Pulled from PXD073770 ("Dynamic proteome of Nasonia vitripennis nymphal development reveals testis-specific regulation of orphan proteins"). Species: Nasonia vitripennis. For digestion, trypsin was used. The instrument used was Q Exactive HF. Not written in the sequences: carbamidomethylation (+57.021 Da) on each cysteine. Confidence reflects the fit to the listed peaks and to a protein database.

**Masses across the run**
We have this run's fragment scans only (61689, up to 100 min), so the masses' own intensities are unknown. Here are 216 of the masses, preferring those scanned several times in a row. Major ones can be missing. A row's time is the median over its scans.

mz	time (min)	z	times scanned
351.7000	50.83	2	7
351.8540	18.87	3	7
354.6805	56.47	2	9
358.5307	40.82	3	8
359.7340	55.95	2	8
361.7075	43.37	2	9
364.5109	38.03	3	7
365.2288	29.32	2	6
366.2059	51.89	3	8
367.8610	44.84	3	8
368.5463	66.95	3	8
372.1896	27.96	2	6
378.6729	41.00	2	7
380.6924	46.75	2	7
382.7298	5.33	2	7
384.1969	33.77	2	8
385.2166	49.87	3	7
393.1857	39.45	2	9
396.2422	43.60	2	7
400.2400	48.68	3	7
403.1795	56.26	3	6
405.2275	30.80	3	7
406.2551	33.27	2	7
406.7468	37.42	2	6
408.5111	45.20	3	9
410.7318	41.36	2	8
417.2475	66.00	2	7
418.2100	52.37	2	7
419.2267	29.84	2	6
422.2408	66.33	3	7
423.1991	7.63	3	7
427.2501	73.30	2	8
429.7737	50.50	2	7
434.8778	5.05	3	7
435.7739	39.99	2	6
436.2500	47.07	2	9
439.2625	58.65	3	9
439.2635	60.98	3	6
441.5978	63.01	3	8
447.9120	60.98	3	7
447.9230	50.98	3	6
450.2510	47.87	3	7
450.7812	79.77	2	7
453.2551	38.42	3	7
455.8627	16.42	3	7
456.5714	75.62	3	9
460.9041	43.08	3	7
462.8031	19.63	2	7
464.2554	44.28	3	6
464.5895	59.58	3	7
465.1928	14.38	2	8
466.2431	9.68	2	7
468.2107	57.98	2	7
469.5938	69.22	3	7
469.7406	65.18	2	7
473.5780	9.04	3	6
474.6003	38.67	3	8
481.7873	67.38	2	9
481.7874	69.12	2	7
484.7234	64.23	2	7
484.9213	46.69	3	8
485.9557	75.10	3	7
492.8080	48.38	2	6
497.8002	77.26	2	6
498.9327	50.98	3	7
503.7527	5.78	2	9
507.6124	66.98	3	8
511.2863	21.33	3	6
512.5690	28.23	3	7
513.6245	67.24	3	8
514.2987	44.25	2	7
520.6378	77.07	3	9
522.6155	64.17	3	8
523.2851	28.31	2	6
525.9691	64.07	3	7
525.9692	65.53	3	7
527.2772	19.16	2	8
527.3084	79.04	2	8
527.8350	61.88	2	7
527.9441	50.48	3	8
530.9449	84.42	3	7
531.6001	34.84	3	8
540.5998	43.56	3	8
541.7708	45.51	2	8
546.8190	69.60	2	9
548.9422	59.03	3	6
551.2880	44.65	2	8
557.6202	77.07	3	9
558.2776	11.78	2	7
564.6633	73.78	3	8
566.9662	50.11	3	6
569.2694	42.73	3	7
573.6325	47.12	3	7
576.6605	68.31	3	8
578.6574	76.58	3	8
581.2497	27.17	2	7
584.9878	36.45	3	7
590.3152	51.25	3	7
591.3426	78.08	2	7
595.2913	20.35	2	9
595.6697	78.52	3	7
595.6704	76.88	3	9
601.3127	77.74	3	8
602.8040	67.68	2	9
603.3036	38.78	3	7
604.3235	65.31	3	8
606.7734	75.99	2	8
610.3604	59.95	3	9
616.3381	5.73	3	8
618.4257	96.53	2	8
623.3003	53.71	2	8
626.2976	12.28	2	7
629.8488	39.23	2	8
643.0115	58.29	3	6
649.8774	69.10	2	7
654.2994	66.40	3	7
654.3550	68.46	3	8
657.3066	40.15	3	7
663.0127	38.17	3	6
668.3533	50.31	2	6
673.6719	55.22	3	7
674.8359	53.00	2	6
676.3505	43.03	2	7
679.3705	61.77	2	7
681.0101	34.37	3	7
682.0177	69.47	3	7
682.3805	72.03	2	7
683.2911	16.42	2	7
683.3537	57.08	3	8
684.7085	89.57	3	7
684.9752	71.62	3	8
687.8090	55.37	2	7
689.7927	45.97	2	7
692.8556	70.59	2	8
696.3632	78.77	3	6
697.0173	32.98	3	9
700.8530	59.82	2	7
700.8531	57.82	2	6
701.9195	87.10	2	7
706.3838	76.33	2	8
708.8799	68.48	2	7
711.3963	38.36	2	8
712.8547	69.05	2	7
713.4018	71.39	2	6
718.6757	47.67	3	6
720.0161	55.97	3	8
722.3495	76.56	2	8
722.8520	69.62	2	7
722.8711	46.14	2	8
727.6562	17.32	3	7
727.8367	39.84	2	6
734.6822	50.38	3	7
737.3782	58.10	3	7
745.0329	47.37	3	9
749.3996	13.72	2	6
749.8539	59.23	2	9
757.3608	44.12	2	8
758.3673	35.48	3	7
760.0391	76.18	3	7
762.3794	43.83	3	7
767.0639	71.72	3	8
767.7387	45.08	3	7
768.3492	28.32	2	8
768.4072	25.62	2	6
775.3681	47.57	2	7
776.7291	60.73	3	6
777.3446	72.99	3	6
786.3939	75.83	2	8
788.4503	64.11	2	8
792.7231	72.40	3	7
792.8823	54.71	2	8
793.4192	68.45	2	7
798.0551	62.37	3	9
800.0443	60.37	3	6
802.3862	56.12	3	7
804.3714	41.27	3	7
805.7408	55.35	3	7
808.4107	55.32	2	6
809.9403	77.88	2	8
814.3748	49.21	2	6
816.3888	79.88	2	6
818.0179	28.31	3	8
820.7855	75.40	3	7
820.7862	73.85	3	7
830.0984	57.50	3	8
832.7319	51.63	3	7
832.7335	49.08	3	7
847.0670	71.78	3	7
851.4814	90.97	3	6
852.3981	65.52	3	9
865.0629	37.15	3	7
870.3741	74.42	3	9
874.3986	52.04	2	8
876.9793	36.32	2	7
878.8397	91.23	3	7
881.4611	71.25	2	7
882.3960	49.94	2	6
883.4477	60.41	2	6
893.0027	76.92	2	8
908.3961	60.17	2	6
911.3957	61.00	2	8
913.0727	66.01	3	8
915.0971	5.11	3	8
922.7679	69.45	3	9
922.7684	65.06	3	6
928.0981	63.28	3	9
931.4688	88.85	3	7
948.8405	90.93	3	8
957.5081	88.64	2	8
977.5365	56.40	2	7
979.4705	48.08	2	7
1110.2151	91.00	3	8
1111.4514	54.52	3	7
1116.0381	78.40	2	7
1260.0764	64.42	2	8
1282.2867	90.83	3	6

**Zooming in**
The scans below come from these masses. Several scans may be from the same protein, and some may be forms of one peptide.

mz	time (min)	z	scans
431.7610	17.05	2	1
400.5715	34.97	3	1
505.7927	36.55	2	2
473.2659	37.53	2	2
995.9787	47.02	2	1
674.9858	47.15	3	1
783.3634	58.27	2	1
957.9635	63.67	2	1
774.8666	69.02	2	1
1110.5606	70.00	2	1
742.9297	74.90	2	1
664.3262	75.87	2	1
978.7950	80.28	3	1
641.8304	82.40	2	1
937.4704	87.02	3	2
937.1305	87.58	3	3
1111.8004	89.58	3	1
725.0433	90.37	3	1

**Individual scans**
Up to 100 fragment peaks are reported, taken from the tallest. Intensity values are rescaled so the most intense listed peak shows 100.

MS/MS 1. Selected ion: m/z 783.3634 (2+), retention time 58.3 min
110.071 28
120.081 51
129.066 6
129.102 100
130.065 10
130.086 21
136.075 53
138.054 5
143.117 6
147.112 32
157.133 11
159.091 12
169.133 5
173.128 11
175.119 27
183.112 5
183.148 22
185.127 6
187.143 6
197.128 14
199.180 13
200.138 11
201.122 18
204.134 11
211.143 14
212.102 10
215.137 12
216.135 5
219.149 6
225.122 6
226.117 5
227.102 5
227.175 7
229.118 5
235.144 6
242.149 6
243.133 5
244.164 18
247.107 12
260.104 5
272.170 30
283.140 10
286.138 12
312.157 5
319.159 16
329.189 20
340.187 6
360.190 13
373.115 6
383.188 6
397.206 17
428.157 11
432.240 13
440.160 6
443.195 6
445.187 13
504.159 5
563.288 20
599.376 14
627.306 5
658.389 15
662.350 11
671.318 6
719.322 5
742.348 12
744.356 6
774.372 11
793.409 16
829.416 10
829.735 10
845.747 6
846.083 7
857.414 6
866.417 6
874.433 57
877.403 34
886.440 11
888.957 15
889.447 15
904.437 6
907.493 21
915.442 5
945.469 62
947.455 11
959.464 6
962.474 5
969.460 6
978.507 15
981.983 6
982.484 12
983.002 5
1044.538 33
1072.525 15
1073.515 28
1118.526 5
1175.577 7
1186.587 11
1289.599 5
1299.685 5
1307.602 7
Peaks accounted for: 147.112 is y(1) +K; 204.134 is y(2) +G; 319.159 is y(3) +D; 432.240 is y(4) +I; 563.288 is y(5) +M; 662.350 is y(6) +V; 874.433 is y(8) +PD; 945.469 is y(9) +A; 1044.538 is y(10) +V; 1175.577 is y(11) +M; 129.066 is b(2) +AG; 129.102 is y(1)-H2O; 130.086 is y(1)-NH3; 857.414 is y(8)-NH3; 212.102 is b(3)-CH4SO; 373.115 is b(4)-NH3; 504.159 is b(5)-NH3; 286.138 is internal IDG; 312.157 is internal PDV; 443.195 is internal PDVM
Plausible peptides: {"AGM[Oxidation]NMVAPDVMIDGK as its M+1 isotope": "moderate", "AGMNM[Oxidation]VAPDVMIDGK as its M+1 isotope": "very weak"}

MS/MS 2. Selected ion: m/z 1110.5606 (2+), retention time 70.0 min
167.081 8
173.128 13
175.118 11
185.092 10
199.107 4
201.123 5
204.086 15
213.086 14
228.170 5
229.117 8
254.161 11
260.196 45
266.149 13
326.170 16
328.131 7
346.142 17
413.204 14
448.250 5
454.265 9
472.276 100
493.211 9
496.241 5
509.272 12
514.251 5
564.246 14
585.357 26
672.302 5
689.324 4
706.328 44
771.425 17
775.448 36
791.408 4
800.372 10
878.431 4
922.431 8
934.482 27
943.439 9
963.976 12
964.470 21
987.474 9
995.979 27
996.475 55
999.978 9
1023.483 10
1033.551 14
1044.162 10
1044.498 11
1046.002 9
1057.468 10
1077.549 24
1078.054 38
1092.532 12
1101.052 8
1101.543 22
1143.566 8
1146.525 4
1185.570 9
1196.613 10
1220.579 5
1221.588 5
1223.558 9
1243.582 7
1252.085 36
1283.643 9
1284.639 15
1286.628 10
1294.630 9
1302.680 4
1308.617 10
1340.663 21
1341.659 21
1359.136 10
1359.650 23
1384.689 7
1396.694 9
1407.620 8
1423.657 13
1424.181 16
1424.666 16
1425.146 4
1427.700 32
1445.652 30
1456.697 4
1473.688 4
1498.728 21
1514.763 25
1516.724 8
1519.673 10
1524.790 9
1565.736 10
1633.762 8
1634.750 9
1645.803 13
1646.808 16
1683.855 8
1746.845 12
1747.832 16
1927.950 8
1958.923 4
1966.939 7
Peaks accounted for: 175.118 is y(1) +R; 706.328 is y(7); 1445.652 is y(13); 1966.939 is y(18); 254.161 is b(2) +RP; 775.448 is b(7); 1302.680 is b(11); 1514.763 is b(13) +PD; 1958.923 is b(18); 1023.483 is b(19)(2+) +S; 1101.543 is p-H2O(2+)
Plausible peptides: {"RPPVPLDWNNLPDGVAGCSR": "strong"}
Probable co-eluting peptide: KVPTM[Oxidation]FASGSYVYGELPDLK [z=2] - 228.170 is b(2); 260.196 is y(2); 472.276 is y(4); 585.357 is y(5); 771.425 is y(7); 791.408 is b(7); 934.482 is y(8); 1033.551 is y(9); 1196.613 is y(10); 1283.643 is y(11); 1340.663 is y(12); 1427.700 is y(13); 1498.728 is y(14); 1645.803 is y(15); 1746.845 is b(16)

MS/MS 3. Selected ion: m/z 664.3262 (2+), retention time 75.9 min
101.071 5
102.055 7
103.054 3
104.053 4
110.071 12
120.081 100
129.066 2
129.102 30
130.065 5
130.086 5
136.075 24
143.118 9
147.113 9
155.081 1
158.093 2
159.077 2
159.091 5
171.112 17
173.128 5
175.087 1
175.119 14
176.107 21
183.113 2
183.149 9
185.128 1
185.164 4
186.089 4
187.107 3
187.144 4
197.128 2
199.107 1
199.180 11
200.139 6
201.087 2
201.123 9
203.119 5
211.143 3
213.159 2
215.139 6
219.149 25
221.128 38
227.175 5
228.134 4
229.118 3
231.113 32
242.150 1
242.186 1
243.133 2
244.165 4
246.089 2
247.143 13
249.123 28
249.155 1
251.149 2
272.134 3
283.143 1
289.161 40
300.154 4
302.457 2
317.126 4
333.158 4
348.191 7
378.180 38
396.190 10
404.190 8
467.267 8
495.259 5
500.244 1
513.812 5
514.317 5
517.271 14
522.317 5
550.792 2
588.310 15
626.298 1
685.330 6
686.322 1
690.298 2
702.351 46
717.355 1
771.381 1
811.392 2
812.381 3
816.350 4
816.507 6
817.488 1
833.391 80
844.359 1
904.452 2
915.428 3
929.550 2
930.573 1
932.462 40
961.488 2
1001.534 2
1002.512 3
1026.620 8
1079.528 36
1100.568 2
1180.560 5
Peaks accounted for: 175.119 is y(1) +R; 289.161 is y(2) +N; 404.190 is y(3) +D; 517.271 is y(4) +L; 588.310 is y(5) +A; 702.351 is y(6) +N; 833.391 is y(7) +M; 932.462 is y(8) +V; 1079.528 is y(9) +F; 249.123 is b(2) +FT; 396.190 is b(3) +F; 495.259 is b(4) +V; 626.298 is b(5) +M; 158.093 is y(1)-NH3; 272.134 is y(2)-NH3; 500.244 is y(4)-NH3; 685.330 is y(6)-NH3; 915.428 is y(8)-NH3; 231.113 is b(2)-H2O; 378.180 is b(3)-H2O; 221.128 is a(2); 467.267 is a(4); 185.128 is internal AL; 186.089 is internal NA; 201.123 is internal LD-CO; 219.149 is internal FV-CO; 229.118 is internal LD; 246.089 is internal MN; 247.143 is internal FV; 300.154 is internal ALD; 317.126 is internal MNA; 348.191 is internal TFV; 104.053 is imm(M); 120.081 is imm(F)
Plausible peptides: {"FTFVMNALDNR": "very strong"}

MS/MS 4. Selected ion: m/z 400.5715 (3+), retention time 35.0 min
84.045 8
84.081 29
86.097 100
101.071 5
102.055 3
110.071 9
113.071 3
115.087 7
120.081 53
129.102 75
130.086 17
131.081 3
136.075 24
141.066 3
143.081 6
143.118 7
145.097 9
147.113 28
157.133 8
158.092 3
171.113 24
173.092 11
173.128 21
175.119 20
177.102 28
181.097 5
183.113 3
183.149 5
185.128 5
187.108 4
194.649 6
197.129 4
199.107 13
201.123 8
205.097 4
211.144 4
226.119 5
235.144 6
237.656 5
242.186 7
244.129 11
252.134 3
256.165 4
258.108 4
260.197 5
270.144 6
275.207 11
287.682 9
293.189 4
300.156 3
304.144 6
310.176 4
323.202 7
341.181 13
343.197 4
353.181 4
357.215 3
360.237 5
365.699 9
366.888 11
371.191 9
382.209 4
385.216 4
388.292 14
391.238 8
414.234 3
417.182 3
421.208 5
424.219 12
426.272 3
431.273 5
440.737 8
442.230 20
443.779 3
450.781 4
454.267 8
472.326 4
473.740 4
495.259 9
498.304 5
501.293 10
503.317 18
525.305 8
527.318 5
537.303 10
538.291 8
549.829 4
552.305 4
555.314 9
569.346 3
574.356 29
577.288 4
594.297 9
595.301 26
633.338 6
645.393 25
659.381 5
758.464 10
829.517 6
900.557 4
Peaks accounted for: 147.113 is y(1) +K; 275.207 is y(2) +K; 388.292 is y(3) +L; 194.649 is y(3)(2+); 503.317 is y(4) +D; 574.356 is y(5) +A; 287.682 is y(5)(2+); 645.393 is y(6) +A; 323.202 is y(6)(2+); 758.464 is y(7) +L; 829.517 is y(8) +A; 900.557 is y(9) +A; 450.781 is y(9)(2+); 549.829 is y(11)(2+) +PT; 366.888 is y(11)(3+); 199.107 is b(2) +TP; 300.156 is b(3) +T; 371.191 is b(4) +A; 442.230 is b(5) +A; 555.314 is b(6) +L; 129.102 is y(1)-H2O; 130.086 is y(1)-NH3; 181.097 is b(2)-H2O; 353.181 is b(4)-H2O; 424.219 is b(5)-H2O; 537.303 is b(6)-H2O; 171.113 is a(2); 343.197 is a(4); 414.234 is a(5); 527.318 is a(6); 226.119 is internal TAA-H2O; 244.129 is internal TAA; 252.134 is internal PTA-H2O; 256.165 is internal AAL; 258.108 is internal AAD; 270.144 is internal PTA; 341.181 is internal PTAA; 357.215 is internal DLK; 454.267 is internal PTAAL; 525.305 is internal PTAALA; 84.081 is imm(K-NH3); 86.097 is imm(L/I)
Plausible peptides: {"TPTAALAADLKK": "very strong"}

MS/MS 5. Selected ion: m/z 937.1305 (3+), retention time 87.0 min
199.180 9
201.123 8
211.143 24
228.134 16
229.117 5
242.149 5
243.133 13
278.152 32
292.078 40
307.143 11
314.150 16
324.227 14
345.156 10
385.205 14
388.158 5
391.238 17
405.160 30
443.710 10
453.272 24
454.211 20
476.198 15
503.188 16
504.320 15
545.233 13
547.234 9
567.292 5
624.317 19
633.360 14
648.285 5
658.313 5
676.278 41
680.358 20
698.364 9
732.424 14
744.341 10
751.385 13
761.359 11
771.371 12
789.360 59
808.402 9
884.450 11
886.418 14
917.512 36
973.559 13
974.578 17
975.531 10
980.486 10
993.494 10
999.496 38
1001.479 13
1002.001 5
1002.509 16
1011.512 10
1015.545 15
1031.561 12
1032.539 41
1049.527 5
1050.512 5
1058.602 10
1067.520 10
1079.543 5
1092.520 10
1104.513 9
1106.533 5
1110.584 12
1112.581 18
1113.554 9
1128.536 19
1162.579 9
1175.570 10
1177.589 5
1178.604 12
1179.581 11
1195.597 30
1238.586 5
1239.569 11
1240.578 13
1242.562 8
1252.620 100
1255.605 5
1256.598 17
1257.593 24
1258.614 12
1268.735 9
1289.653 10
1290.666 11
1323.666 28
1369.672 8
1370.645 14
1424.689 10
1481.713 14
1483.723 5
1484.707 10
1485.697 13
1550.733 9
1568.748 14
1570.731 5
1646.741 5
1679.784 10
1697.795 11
Peaks accounted for: 278.152 is y(2) +MK; 391.238 is y(3) +I; 504.320 is y(4) +L; 633.360 is y(5) +E; 732.424 is y(6) +V; 917.512 is y(8) +GQ; 1032.539 is y(9) +D; 1195.597 is y(10) +Y; 1252.620 is y(11) +G; 1323.666 is y(12) +A; 1424.689 is y(13) +T; 1481.713 is y(14) +G; 1568.748 is y(15) +S; 1697.795 is y(16) +E; 292.078 is b(2) +MC; 405.160 is b(3) +L; 476.198 is b(4) +A; 547.234 is b(5) +A; 676.278 is b(6) +E; 789.360 is b(7) +I; 886.418 is b(8) +P; 999.496 is b(9) +L; 1112.581 is b(10) +I; 1177.589 is y(10)-H2O; 1550.733 is y(15)-H2O; 1679.784 is y(16)-H2O; 1002.001 is y(19)-H2O(2+); 1002.509 is y(19)-NH3(2+); 648.285 is a(6); 201.123 is internal VE-CO; 211.143 is internal IP; 229.117 is internal VE; 243.133 is internal EI; 324.227 is internal IPL; 345.156 is internal CLA; 385.205 is internal LAAE; 453.272 is internal EIPL
Plausible peptides: {"MCLAAEIPLIESGTAGYDGQVELIMK": "very strong"}
Probable co-eluting peptide: LNCDIQEDLFGLFCK [z=2] - 228.134 is b(2); 307.143 is y(2); 454.211 is y(3); 503.188 is b(4); 567.292 is y(4); 624.317 is y(5); 1128.536 is y(9); 1256.598 is y(10); 1369.672 is y(11); 1484.707 is y(12)

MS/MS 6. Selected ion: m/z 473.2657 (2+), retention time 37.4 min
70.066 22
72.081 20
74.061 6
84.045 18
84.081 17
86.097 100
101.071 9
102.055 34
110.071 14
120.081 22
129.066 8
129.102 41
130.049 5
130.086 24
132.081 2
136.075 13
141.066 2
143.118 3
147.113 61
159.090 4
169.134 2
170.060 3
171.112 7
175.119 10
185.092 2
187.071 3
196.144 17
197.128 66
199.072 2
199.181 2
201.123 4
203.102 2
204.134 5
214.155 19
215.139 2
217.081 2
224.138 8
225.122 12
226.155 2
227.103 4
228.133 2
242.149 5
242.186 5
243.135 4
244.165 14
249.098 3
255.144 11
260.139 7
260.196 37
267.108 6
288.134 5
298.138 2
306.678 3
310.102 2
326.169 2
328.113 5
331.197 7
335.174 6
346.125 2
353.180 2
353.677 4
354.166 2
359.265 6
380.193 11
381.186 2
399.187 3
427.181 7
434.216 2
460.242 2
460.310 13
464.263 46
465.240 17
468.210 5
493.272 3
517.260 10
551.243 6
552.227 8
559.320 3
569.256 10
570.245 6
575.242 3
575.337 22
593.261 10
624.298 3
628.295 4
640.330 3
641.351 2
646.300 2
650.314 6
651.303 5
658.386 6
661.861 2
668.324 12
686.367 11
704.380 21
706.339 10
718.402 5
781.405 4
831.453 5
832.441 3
Peaks accounted for: 147.113 is y(1) +K; 260.196 is y(2) +L; 359.265 is y(3) +V; 460.310 is y(4) +T; 575.337 is y(5) +D; 704.380 is y(6) +E; 242.149 is b(2) +QL; 129.102 is y(1)-H2O; 130.086 is y(1)-NH3; 242.186 is y(2)-H2O; 686.367 is y(6)-H2O; 224.138 is b(2)-H2O; 225.122 is b(2)-NH3; 353.180 is b(3)-H2O; 354.166 is b(3)-NH3; 468.210 is b(4)-H2O; 569.256 is b(5)-H2O; 668.324 is b(6)-H2O; 781.405 is b(7)-H2O; 101.071 is a(1); 214.155 is a(2); 464.263 is p-H2O(2+); 199.072 is internal DT-H2O; 201.123 is internal TV; 217.081 is internal DT; 328.113 is internal EDT-H2O; 346.125 is internal EDT; 72.081 is imm(V); 74.061 is imm(T); 84.045 is imm(E-H2O); 84.081 is imm(K-NH3); 86.097 is imm(L/I); 102.055 is imm(E)
Plausible peptides: {"QLEDTVLK": "very strong"}
Probable co-eluting peptide: LEHLFEEGESPK [z=3] - 243.135 is b(2); 244.165 is y(2); 331.197 is y(3); 380.193 is b(3); 460.242 is y(4); 493.272 is b(4); 517.260 is y(5); 646.300 is y(6)

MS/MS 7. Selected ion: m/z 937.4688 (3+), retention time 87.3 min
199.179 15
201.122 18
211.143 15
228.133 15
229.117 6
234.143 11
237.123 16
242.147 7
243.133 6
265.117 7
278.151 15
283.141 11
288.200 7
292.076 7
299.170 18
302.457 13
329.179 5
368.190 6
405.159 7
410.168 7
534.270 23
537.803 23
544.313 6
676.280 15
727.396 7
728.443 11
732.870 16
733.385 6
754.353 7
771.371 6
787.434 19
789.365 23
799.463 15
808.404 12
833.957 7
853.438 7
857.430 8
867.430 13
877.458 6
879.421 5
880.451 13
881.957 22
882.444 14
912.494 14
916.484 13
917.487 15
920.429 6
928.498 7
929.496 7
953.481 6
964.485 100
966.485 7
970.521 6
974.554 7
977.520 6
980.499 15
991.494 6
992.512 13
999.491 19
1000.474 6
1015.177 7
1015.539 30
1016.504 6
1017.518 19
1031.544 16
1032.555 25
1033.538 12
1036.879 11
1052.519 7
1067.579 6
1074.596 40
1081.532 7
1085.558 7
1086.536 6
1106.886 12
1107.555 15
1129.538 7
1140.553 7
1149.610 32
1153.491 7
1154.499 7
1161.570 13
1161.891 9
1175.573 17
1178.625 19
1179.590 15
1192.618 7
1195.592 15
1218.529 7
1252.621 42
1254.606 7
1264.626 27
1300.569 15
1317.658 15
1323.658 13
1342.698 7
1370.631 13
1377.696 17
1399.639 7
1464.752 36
Peaks accounted for: 278.151 is y(2) +MK; 1032.555 is y(9); 1195.592 is y(10) +Y; 1252.621 is y(11) +G; 1323.658 is y(12) +A; 1067.579 is y(20)(2+); 292.076 is b(2) +MC; 405.159 is b(3) +L; 676.280 is b(6) +AAE; 789.365 is b(7) +I; 999.491 is b(9) +PL; 732.870 is y(14)-NH3(2+); 953.481 is y(18)-H2O(2+)
Plausible peptides: {"MCLAAEIPLIESGTAGYDGQVELIMK as its M+1 isotope": "strong"}

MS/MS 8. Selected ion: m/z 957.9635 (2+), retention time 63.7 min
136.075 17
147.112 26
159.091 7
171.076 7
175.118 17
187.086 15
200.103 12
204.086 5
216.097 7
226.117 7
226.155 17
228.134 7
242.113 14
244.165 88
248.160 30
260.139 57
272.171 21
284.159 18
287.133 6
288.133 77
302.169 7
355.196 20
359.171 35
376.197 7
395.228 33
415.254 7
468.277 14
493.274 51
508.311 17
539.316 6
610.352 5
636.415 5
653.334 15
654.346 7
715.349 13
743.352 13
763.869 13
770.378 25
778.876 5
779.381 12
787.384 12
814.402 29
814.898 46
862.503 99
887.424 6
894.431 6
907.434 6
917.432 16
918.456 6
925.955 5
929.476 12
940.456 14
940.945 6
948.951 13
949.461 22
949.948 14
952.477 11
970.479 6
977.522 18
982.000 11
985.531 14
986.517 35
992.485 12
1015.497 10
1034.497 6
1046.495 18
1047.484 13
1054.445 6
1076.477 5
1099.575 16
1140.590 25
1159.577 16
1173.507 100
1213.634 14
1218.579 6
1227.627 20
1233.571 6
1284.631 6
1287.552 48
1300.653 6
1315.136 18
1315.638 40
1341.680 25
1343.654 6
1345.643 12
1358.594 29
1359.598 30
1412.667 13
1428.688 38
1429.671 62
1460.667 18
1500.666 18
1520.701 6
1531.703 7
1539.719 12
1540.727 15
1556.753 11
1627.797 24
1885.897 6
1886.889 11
Peaks accounted for: 147.112 is y(1) +K; 248.160 is y(2) +T; 395.228 is y(3) +F; 508.311 is y(4) +L; 636.415 is y(5) +K; 862.503 is y(7) +PE; 977.522 is y(8) +D; 1140.590 is y(9) +Y; 1227.627 is y(10) +S; 1341.680 is y(11) +N; 1428.688 is y(12) +S; 1556.753 is y(13) +Q; 778.876 is y(13)(2+); 1627.797 is y(14) +A; 814.402 is y(14)(2+); 907.434 is y(15)(2+) +W; 288.133 is b(2) +TW; 359.171 is b(3) +A; 1520.701 is b(13); 1539.719 is y(13)-NH3; 770.378 is y(13)-NH3(2+); 260.139 is a(2); 948.951 is p-H2O(2+); 949.461 is p-NH3(2+); 287.133 is internal AQS; 355.196 is internal PEK; 468.277 is internal PEKL; 136.075 is imm(Y); 159.091 is imm(W); 814.898 is y(14)(2+) isotope; 1540.727 is y(13)-NH3 isotope
Plausible peptides: {"TWAQSNSYDPEKLFTK": "very strong"}

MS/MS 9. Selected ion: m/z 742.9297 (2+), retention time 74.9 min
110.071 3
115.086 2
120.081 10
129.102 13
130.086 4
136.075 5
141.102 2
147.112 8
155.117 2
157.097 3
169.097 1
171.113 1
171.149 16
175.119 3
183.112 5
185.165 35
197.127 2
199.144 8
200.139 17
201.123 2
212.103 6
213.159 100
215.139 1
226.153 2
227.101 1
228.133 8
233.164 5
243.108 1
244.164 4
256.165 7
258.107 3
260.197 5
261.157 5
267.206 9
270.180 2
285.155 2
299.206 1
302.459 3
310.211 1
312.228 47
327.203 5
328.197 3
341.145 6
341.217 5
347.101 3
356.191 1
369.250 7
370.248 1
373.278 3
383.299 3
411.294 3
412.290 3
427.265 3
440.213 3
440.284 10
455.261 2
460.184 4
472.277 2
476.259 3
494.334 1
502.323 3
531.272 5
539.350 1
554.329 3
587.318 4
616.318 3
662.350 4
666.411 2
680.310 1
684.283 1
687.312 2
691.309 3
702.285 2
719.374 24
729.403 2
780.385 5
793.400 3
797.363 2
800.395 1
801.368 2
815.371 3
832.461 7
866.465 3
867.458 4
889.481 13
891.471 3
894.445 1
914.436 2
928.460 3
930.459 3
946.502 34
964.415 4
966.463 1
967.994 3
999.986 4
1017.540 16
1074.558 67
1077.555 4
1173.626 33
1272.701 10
Peaks accounted for: 147.112 is y(1) +K; 260.197 is y(2) +L; 373.278 is y(3) +I; 502.323 is y(4) +E; 662.350 is y(5) +C; 719.374 is y(6) +G; 832.461 is y(7) +I; 889.481 is y(8) +G; 946.502 is y(9) +G; 1017.540 is y(10) +A; 1074.558 is y(11) +G; 1173.626 is y(12) +V; 587.318 is y(12)(2+); 1272.701 is y(13) +V; 213.159 is b(2) +VL; 312.228 is b(3) +V; 411.294 is b(4) +V; 539.350 is b(6) +GA; 129.102 is y(1)-H2O; 130.086 is y(1)-NH3; 185.165 is a(2); 383.299 is a(4); 157.097 is internal VG; 171.113 is internal GI; 171.149 is internal VV-CO; 199.144 is internal VV; 228.133 is internal VGA; 243.108 is internal GAGG; 256.165 is internal VVG; 285.155 is internal VGAG; 327.203 is internal VVGA; 347.101 is internal GCE; 369.250 is internal LVVG; 460.184 is internal IGCE
Plausible peptides: {"VLVVGAGGIGCEILK": "very strong"}

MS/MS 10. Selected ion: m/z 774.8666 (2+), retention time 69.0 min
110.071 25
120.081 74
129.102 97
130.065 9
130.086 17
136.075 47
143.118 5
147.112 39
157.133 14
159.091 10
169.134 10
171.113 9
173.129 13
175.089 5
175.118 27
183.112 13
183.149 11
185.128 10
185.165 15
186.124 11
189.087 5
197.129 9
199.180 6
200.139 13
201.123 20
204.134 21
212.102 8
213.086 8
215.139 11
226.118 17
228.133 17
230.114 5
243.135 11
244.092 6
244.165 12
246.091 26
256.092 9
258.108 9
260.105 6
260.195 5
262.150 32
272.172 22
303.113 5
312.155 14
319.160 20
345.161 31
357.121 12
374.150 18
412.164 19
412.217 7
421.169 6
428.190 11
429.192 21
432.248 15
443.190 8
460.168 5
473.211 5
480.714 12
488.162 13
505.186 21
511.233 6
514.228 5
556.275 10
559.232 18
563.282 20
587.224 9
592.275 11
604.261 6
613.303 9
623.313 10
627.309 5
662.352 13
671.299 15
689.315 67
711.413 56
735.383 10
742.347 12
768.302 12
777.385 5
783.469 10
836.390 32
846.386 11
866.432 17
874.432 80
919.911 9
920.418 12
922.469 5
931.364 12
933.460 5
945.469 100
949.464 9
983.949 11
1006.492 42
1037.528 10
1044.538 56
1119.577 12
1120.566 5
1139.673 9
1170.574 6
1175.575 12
Peaks accounted for: 147.112 is y(1) +K; 204.134 is y(2) +G; 319.160 is y(3) +D; 432.248 is y(4) +I; 563.282 is y(5) +M; 662.352 is y(6) +V; 777.385 is y(7) +D; 874.432 is y(8) +P; 945.469 is y(9) +A; 1044.538 is y(10) +V; 1175.575 is y(11) +M; 260.105 is b(3) +AGM; 374.150 is b(4) +N; 505.186 is b(5) +M; 604.261 is b(6) +V; 129.102 is y(1)-H2O; 130.086 is y(1)-NH3; 186.124 is y(2)-H2O; 357.121 is b(4)-NH3; 488.162 is b(5)-NH3; 587.224 is b(6)-NH3; 303.113 is internal GMN; 312.155 is internal PDV; 345.161 is internal NMV; 556.275 is internal PDVMI
Plausible peptides: {"AGMNMVAPDVMIDGK": "very strong"}
Probable co-eluting peptide: SCDKQNINLEIGIFPGGTDSR [z=3] - 175.118 is y(1); 262.150 is y(2); 689.315 is y(7); 836.390 is y(8); 1006.492 is y(10); 1119.577 is y(11)

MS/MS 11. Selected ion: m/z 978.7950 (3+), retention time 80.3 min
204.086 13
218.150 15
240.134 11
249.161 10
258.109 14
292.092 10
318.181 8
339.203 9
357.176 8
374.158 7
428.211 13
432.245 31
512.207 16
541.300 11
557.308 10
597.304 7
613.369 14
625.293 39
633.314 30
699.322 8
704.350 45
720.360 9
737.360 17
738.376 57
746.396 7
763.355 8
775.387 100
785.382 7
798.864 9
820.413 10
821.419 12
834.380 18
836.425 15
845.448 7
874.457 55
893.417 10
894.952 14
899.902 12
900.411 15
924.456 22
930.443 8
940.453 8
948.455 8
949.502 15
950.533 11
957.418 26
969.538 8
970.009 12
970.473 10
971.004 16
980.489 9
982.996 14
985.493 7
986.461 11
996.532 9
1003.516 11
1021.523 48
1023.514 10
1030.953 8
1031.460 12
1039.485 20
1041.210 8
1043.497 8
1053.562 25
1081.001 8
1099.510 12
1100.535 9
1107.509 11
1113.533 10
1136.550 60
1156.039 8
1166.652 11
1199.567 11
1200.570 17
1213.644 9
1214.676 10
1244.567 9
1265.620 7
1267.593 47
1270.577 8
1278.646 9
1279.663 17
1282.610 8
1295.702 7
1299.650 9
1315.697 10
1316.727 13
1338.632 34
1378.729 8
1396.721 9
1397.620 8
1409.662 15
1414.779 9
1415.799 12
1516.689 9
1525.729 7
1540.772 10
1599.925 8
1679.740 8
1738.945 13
Peaks accounted for: 633.314 is y(5); 704.350 is y(6) +A; 775.387 is y(7) +A; 874.457 is y(8) +V; 1021.523 is y(9) +F; 1136.550 is y(10) +D; 1267.593 is y(11) +M; 1338.632 is y(12) +A; 1409.662 is y(13) +A; 512.207 is b(5); 625.293 is b(6) +L; 738.376 is b(7) +I; 924.456 is b(8) +W; 1039.485 is b(9) +D; 1282.610 is b(11) +KD; 1397.620 is b(12) +D; 699.322 is b(12)(2+); 763.355 is b(13)(2+) +Q; 798.864 is b(14)(2+) +A; 834.380 is b(15)(2+) +A; 899.902 is b(16)(2+) +M; 957.418 is b(17)(2+) +D; 1030.953 is b(18)(2+) +F; 720.360 is b(7)-H2O; 318.181 is internal FVA; 900.411 is b(16)(2+) isotope; 1031.460 is b(18)(2+) isotope
Plausible peptides: {"SATDHLIWDKDDQAAMDFVAACANIR": "strong"}

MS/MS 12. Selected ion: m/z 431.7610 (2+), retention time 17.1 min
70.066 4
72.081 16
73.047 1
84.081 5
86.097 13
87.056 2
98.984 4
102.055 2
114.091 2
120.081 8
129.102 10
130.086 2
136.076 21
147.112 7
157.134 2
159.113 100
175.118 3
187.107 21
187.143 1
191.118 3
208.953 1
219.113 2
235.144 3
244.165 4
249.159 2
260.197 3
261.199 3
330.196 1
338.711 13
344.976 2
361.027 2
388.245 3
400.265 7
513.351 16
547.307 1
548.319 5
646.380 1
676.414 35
Peaks accounted for: 147.112 is y(1) +K; 244.165 is y(2) +P; 400.265 is y(3) +R; 513.351 is y(4) +L; 676.414 is y(5) +Y; 338.711 is y(5)(2+); 388.245 is y(6)(2+) +V; 187.107 is b(2) +SV; 129.102 is y(1)-H2O; 130.086 is y(1)-NH3; 330.196 is y(5)-NH3(2+); 159.113 is a(2); 70.066 is imm(P); 72.081 is imm(V); 84.081 is imm(K-NH3); 86.097 is imm(L/I); 136.076 is imm(Y)
Plausible peptides: {"SVYLRPK": "very strong"}

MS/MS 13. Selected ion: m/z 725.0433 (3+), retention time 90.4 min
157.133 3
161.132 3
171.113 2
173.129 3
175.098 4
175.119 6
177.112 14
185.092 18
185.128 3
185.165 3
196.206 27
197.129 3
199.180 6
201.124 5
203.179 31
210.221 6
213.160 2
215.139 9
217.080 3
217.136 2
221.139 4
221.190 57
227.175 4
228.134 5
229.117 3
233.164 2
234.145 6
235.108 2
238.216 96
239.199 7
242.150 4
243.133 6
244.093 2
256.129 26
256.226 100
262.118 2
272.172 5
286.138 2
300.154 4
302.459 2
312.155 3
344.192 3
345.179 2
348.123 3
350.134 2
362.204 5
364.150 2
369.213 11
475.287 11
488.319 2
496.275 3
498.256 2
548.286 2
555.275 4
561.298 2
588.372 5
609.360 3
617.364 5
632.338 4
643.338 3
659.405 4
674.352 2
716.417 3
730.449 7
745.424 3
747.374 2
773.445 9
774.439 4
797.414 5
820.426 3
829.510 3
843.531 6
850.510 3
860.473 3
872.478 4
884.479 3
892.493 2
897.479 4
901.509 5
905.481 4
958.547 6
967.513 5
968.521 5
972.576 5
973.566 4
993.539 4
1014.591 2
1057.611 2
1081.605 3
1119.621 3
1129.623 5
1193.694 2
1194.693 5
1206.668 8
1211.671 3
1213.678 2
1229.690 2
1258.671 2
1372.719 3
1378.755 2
Peaks accounted for: 234.145 is y(2) +SK; 362.204 is y(3) +Q; 475.287 is y(4) +L; 588.372 is y(5) +I; 659.405 is y(6) +A; 773.445 is y(7) +N; 901.509 is y(8) +Q; 1014.591 is y(9) +L; 1129.623 is y(10) +D; 1258.671 is y(11) +E; 1372.719 is y(12) +N; 185.092 is b(2) +[Acetyl]-AA; 256.129 is b(3) +A; 369.213 is b(4) +I; 498.256 is b(5) +E; 555.275 is b(6) +G; 344.192 is y(3)-H2O; 345.179 is y(3)-NH3; 884.479 is y(8)-NH3; 228.134 is a(3)
Plausible peptides: {"[Acetyl]-AAAIEGVFNEDLQNAILQSK": "very strong"}

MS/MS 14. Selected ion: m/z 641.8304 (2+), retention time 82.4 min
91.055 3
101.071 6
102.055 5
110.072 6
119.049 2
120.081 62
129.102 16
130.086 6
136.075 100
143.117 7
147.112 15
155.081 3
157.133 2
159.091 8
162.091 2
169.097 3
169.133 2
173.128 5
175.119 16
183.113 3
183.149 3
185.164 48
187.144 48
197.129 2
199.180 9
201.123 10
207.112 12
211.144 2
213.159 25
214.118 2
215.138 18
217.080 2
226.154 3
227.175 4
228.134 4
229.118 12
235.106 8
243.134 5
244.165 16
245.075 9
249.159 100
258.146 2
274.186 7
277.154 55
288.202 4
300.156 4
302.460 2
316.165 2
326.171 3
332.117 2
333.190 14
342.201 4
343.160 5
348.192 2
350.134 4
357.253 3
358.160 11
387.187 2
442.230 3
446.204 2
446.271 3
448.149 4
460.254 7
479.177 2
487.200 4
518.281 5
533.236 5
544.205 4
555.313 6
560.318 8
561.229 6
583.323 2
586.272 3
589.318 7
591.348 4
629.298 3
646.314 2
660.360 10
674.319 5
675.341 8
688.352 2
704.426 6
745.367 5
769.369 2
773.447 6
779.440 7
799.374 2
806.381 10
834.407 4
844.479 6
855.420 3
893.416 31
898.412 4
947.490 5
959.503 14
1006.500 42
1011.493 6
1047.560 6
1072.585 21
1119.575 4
Peaks accounted for: 147.112 is y(1) +K; 333.190 is y(2) +W; 446.271 is y(3) +L; 560.318 is y(4) +N; 675.341 is y(5) +D; 806.381 is y(6) +M; 893.416 is y(7) +S; 1006.500 is y(8) +L; 1119.575 is y(9) +L; 277.154 is b(2) +YL; 129.102 is y(1)-H2O; 130.086 is y(1)-NH3; 316.165 is y(2)-NH3; 249.159 is a(2); 343.160 is internal DNL; 448.149 is internal SMDN; 136.075 is imm(Y); 159.091 is imm(W)
Plausible peptides: {"YLLSMDNLWK": "very strong"}

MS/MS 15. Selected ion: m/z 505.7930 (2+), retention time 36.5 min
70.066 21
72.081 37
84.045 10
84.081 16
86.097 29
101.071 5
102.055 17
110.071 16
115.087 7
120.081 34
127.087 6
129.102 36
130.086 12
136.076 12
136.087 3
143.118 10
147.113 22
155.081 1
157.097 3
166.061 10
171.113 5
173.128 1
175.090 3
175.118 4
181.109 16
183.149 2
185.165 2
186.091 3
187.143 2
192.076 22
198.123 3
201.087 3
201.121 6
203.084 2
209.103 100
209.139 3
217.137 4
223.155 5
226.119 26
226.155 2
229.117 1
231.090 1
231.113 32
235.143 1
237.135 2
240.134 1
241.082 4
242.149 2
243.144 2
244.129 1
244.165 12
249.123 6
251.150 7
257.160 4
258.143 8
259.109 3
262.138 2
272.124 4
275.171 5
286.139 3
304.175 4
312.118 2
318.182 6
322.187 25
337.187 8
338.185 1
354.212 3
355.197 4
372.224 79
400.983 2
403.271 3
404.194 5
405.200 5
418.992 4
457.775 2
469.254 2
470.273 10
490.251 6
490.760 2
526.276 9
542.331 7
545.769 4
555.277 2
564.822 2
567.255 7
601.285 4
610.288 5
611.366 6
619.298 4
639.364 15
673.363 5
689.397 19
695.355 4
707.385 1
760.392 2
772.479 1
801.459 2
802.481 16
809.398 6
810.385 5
Peaks accounted for: 147.113 is y(1) +K; 275.171 is y(2) +Q; 372.224 is y(3) +P; 542.331 is y(5) +GI; 689.397 is y(6) +F; 802.481 is y(7) +I; 470.273 is y(8)(2+) +H; 209.103 is b(2) +AH; 322.187 is b(3) +I; 469.254 is b(4) +F; 526.276 is b(5) +G; 639.364 is b(6) +I; 129.102 is y(1)-H2O; 130.086 is y(1)-NH3; 257.160 is y(2)-H2O; 258.143 is y(2)-NH3; 354.212 is y(3)-H2O; 355.197 is y(3)-NH3; 304.175 is b(3)-H2O; 181.109 is a(2); 611.366 is a(6); 143.118 is internal GI-CO; 171.113 is internal GI; 198.123 is internal PQ-CO; 223.155 is internal HI-CO; 226.119 is internal PQ; 251.150 is internal HI; 318.182 is internal IFG; 70.066 is imm(P); 84.045 is imm(Q-NH3); 84.081 is imm(K-NH3); 86.097 is imm(L/I); 101.071 is imm(Q); 110.071 is imm(H); 120.081 is imm(F)
Plausible peptides: {"AHIFGIPQK": "very strong"}

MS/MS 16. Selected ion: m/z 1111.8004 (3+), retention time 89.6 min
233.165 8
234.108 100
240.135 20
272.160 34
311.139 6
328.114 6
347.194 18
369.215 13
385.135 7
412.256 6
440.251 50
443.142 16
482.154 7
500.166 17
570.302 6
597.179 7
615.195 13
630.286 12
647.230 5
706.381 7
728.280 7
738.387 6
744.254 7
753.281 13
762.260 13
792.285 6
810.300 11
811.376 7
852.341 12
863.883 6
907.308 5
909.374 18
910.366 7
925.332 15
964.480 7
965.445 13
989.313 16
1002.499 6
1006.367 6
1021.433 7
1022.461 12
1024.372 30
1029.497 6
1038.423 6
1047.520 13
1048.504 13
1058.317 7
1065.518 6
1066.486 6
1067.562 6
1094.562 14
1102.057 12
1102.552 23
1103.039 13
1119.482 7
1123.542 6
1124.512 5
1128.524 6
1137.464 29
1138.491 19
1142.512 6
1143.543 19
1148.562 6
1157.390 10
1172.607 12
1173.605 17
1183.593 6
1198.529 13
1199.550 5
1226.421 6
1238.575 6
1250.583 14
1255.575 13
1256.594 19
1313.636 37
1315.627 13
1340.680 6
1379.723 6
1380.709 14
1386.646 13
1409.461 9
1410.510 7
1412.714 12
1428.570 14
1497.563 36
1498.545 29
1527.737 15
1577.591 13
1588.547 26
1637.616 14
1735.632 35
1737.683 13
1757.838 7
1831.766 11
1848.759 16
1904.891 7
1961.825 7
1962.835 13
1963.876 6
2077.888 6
Peaks accounted for: 234.108 is y(2) +TN; 347.194 is y(3) +I; 1198.529 is y(10); 272.160 is b(3) +SIA; 369.215 is b(4) +P; 440.251 is b(5) +A; 738.387 is b(8) +PSN; 1588.547 is b(15); 1735.632 is b(16) +F; 1848.759 is b(17) +I; 1961.825 is b(18) +I; 1410.510 is b(14)-H2O; 412.256 is a(5); 240.135 is internal APA; 328.114 is internal PDD; 385.135 is internal DGPD; 443.142 is internal PDDD; 1962.835 is b(18) isotope
Plausible peptides: {"SIAPAPSNDDDDDDCFIIDGPDDDFYVITN as its M+2 isotope": "strong"}

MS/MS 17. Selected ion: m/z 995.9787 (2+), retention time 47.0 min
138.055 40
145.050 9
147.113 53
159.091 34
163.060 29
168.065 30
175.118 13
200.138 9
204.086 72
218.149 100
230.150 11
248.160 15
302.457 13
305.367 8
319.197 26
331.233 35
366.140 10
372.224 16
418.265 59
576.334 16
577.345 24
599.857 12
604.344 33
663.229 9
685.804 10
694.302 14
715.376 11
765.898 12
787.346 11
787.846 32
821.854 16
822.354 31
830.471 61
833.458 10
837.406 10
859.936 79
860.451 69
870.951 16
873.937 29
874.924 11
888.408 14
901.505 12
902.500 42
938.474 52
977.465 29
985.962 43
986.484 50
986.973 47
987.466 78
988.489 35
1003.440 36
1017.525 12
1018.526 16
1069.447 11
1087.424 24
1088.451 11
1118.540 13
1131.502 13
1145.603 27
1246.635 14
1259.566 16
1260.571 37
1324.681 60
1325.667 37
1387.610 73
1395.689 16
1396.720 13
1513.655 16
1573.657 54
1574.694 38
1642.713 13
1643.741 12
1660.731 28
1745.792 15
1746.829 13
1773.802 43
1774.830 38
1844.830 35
Peaks accounted for: 147.113 is y(1) +K; 218.149 is y(2) +A; 331.233 is y(3) +I; 418.265 is y(4) +S; 604.344 is y(5) +W; 860.451 is y(7) +QQ; 715.376 is y(12)(2+); 765.898 is y(13)(2+) +T; 873.937 is y(15)(2+) +SE; 938.474 is y(16)(2+) +E; 888.408 is b(8); 1003.440 is b(9) +D; 1131.502 is b(10) +Q; 1259.566 is b(11) +Q; 1387.610 is b(12) +Q; 694.302 is b(12)(2+); 1573.657 is b(13) +W; 787.346 is b(13)(2+); 1660.731 is b(14) +S; 1773.802 is b(15) +I; 1844.830 is b(16) +A; 200.138 is y(2)-H2O; 685.804 is b(12)-NH3(2+); 1642.713 is b(14)-H2O; 821.854 is b(14)-H2O(2+); 822.354 is b(14)-NH3(2+); 986.973 is p-H2O(2+); 987.466 is p-NH3(2+); 159.091 is imm(W)
Plausible peptides: {"DESETGLRDQQQWSIAK": "very strong"}

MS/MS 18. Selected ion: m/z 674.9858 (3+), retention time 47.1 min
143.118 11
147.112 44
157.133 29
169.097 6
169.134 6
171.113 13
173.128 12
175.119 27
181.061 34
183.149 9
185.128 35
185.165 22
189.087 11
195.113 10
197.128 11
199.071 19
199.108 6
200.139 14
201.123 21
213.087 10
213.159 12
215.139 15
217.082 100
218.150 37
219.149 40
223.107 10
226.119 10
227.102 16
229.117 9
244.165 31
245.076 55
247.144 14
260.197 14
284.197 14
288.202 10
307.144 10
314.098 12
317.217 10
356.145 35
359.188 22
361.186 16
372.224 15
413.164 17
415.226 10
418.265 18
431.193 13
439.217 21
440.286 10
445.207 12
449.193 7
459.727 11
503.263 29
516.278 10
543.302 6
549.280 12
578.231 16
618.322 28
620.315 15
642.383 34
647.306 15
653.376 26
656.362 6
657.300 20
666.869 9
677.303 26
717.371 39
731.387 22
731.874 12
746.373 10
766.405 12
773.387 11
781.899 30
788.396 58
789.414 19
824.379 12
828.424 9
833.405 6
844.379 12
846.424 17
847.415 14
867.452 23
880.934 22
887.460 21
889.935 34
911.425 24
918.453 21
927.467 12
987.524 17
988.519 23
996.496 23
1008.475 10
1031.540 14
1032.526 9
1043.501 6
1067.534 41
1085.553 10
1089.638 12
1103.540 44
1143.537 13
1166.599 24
Peaks accounted for: none
Plausible peptides: no peptide assigned

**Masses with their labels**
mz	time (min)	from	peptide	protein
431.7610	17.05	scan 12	SVYLRPK	SUMO-activating enzyme subunit (A0A7M7PYL7)
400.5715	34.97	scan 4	TPTAALAADLKK	SUMO-activating enzyme subunit (A0A7M7PYL7)
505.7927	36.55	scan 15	AHIFGIPQK	SUMO-activating enzyme subunit (A0A7M7PYL7)
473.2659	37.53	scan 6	QLEDTVLK	SUMO-activating enzyme subunit (A0A7M7PYL7)
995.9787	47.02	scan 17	DESETGLRDQQQWSIAK	SUMO-activating enzyme subunit (A0A7M7PYL7)
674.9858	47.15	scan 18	unassigned	-
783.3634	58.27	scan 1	AGM[Oxidation]NMVAPDVMIDGK as its M+1 isotope (site uncertain)	SUMO-activating enzyme subunit (A0A7M7PYL7)
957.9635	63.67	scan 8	TWAQSNSYDPEKLFTK	SUMO-activating enzyme subunit (A0A7M7PYL7)
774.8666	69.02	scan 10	AGMNMVAPDVMIDGK	SUMO-activating enzyme subunit (A0A7M7PYL7)
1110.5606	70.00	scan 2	RPPVPLDWNNLPDGVAGCSR	SUMO-activating enzyme subunit (A0A7M7PYL7)
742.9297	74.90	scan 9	VLVVGAGGIGCEILK	SUMO-activating enzyme subunit (A0A7M7PYL7)
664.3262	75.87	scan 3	FTFVMNALDNR	SUMO-activating enzyme subunit (A0A7M7PYL7)
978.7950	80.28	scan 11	SATDHLIWDKDDQAAMDFVAACANIR	SUMO-activating enzyme subunit (A0A7M7PYL7)
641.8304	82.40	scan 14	YLLSMDNLWK	SUMO-activating enzyme subunit (A0A7M7PYL7)
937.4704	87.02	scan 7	MCLAAEIPLIESGTAGYDGQVELIMK as its M+1 isotope	SUMO-activating enzyme subunit (A0A7M7PYL7)
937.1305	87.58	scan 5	MCLAAEIPLIESGTAGYDGQVELIMK	SUMO-activating enzyme subunit (A0A7M7PYL7)
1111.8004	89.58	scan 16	SIAPAPSNDDDDDDCFIIDGPDDDFYVITN as its M+2 isotope	SUMO-activating enzyme subunit (A0A7M7PYL7)
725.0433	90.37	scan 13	[Acetyl]-AAAIEGVFNEDLQNAILQSK	SUMO-activating enzyme subunit (A0A7M7PYL7)

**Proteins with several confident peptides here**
- Scans 1, 2, 3, 4, 5, 6, 7, 8, 9, 10, 11, 12, 13, 14, 15, 16 and 17: 15 peptides of SUMO-activating enzyme subunit (A0A7M7PYL7). These scans cover residues 2-36, 111-121, 130-155, 244-259, 267-276, 279-315, 338-372, 416-422, 449-460, 465-487 and 646-675 of its 675 residues.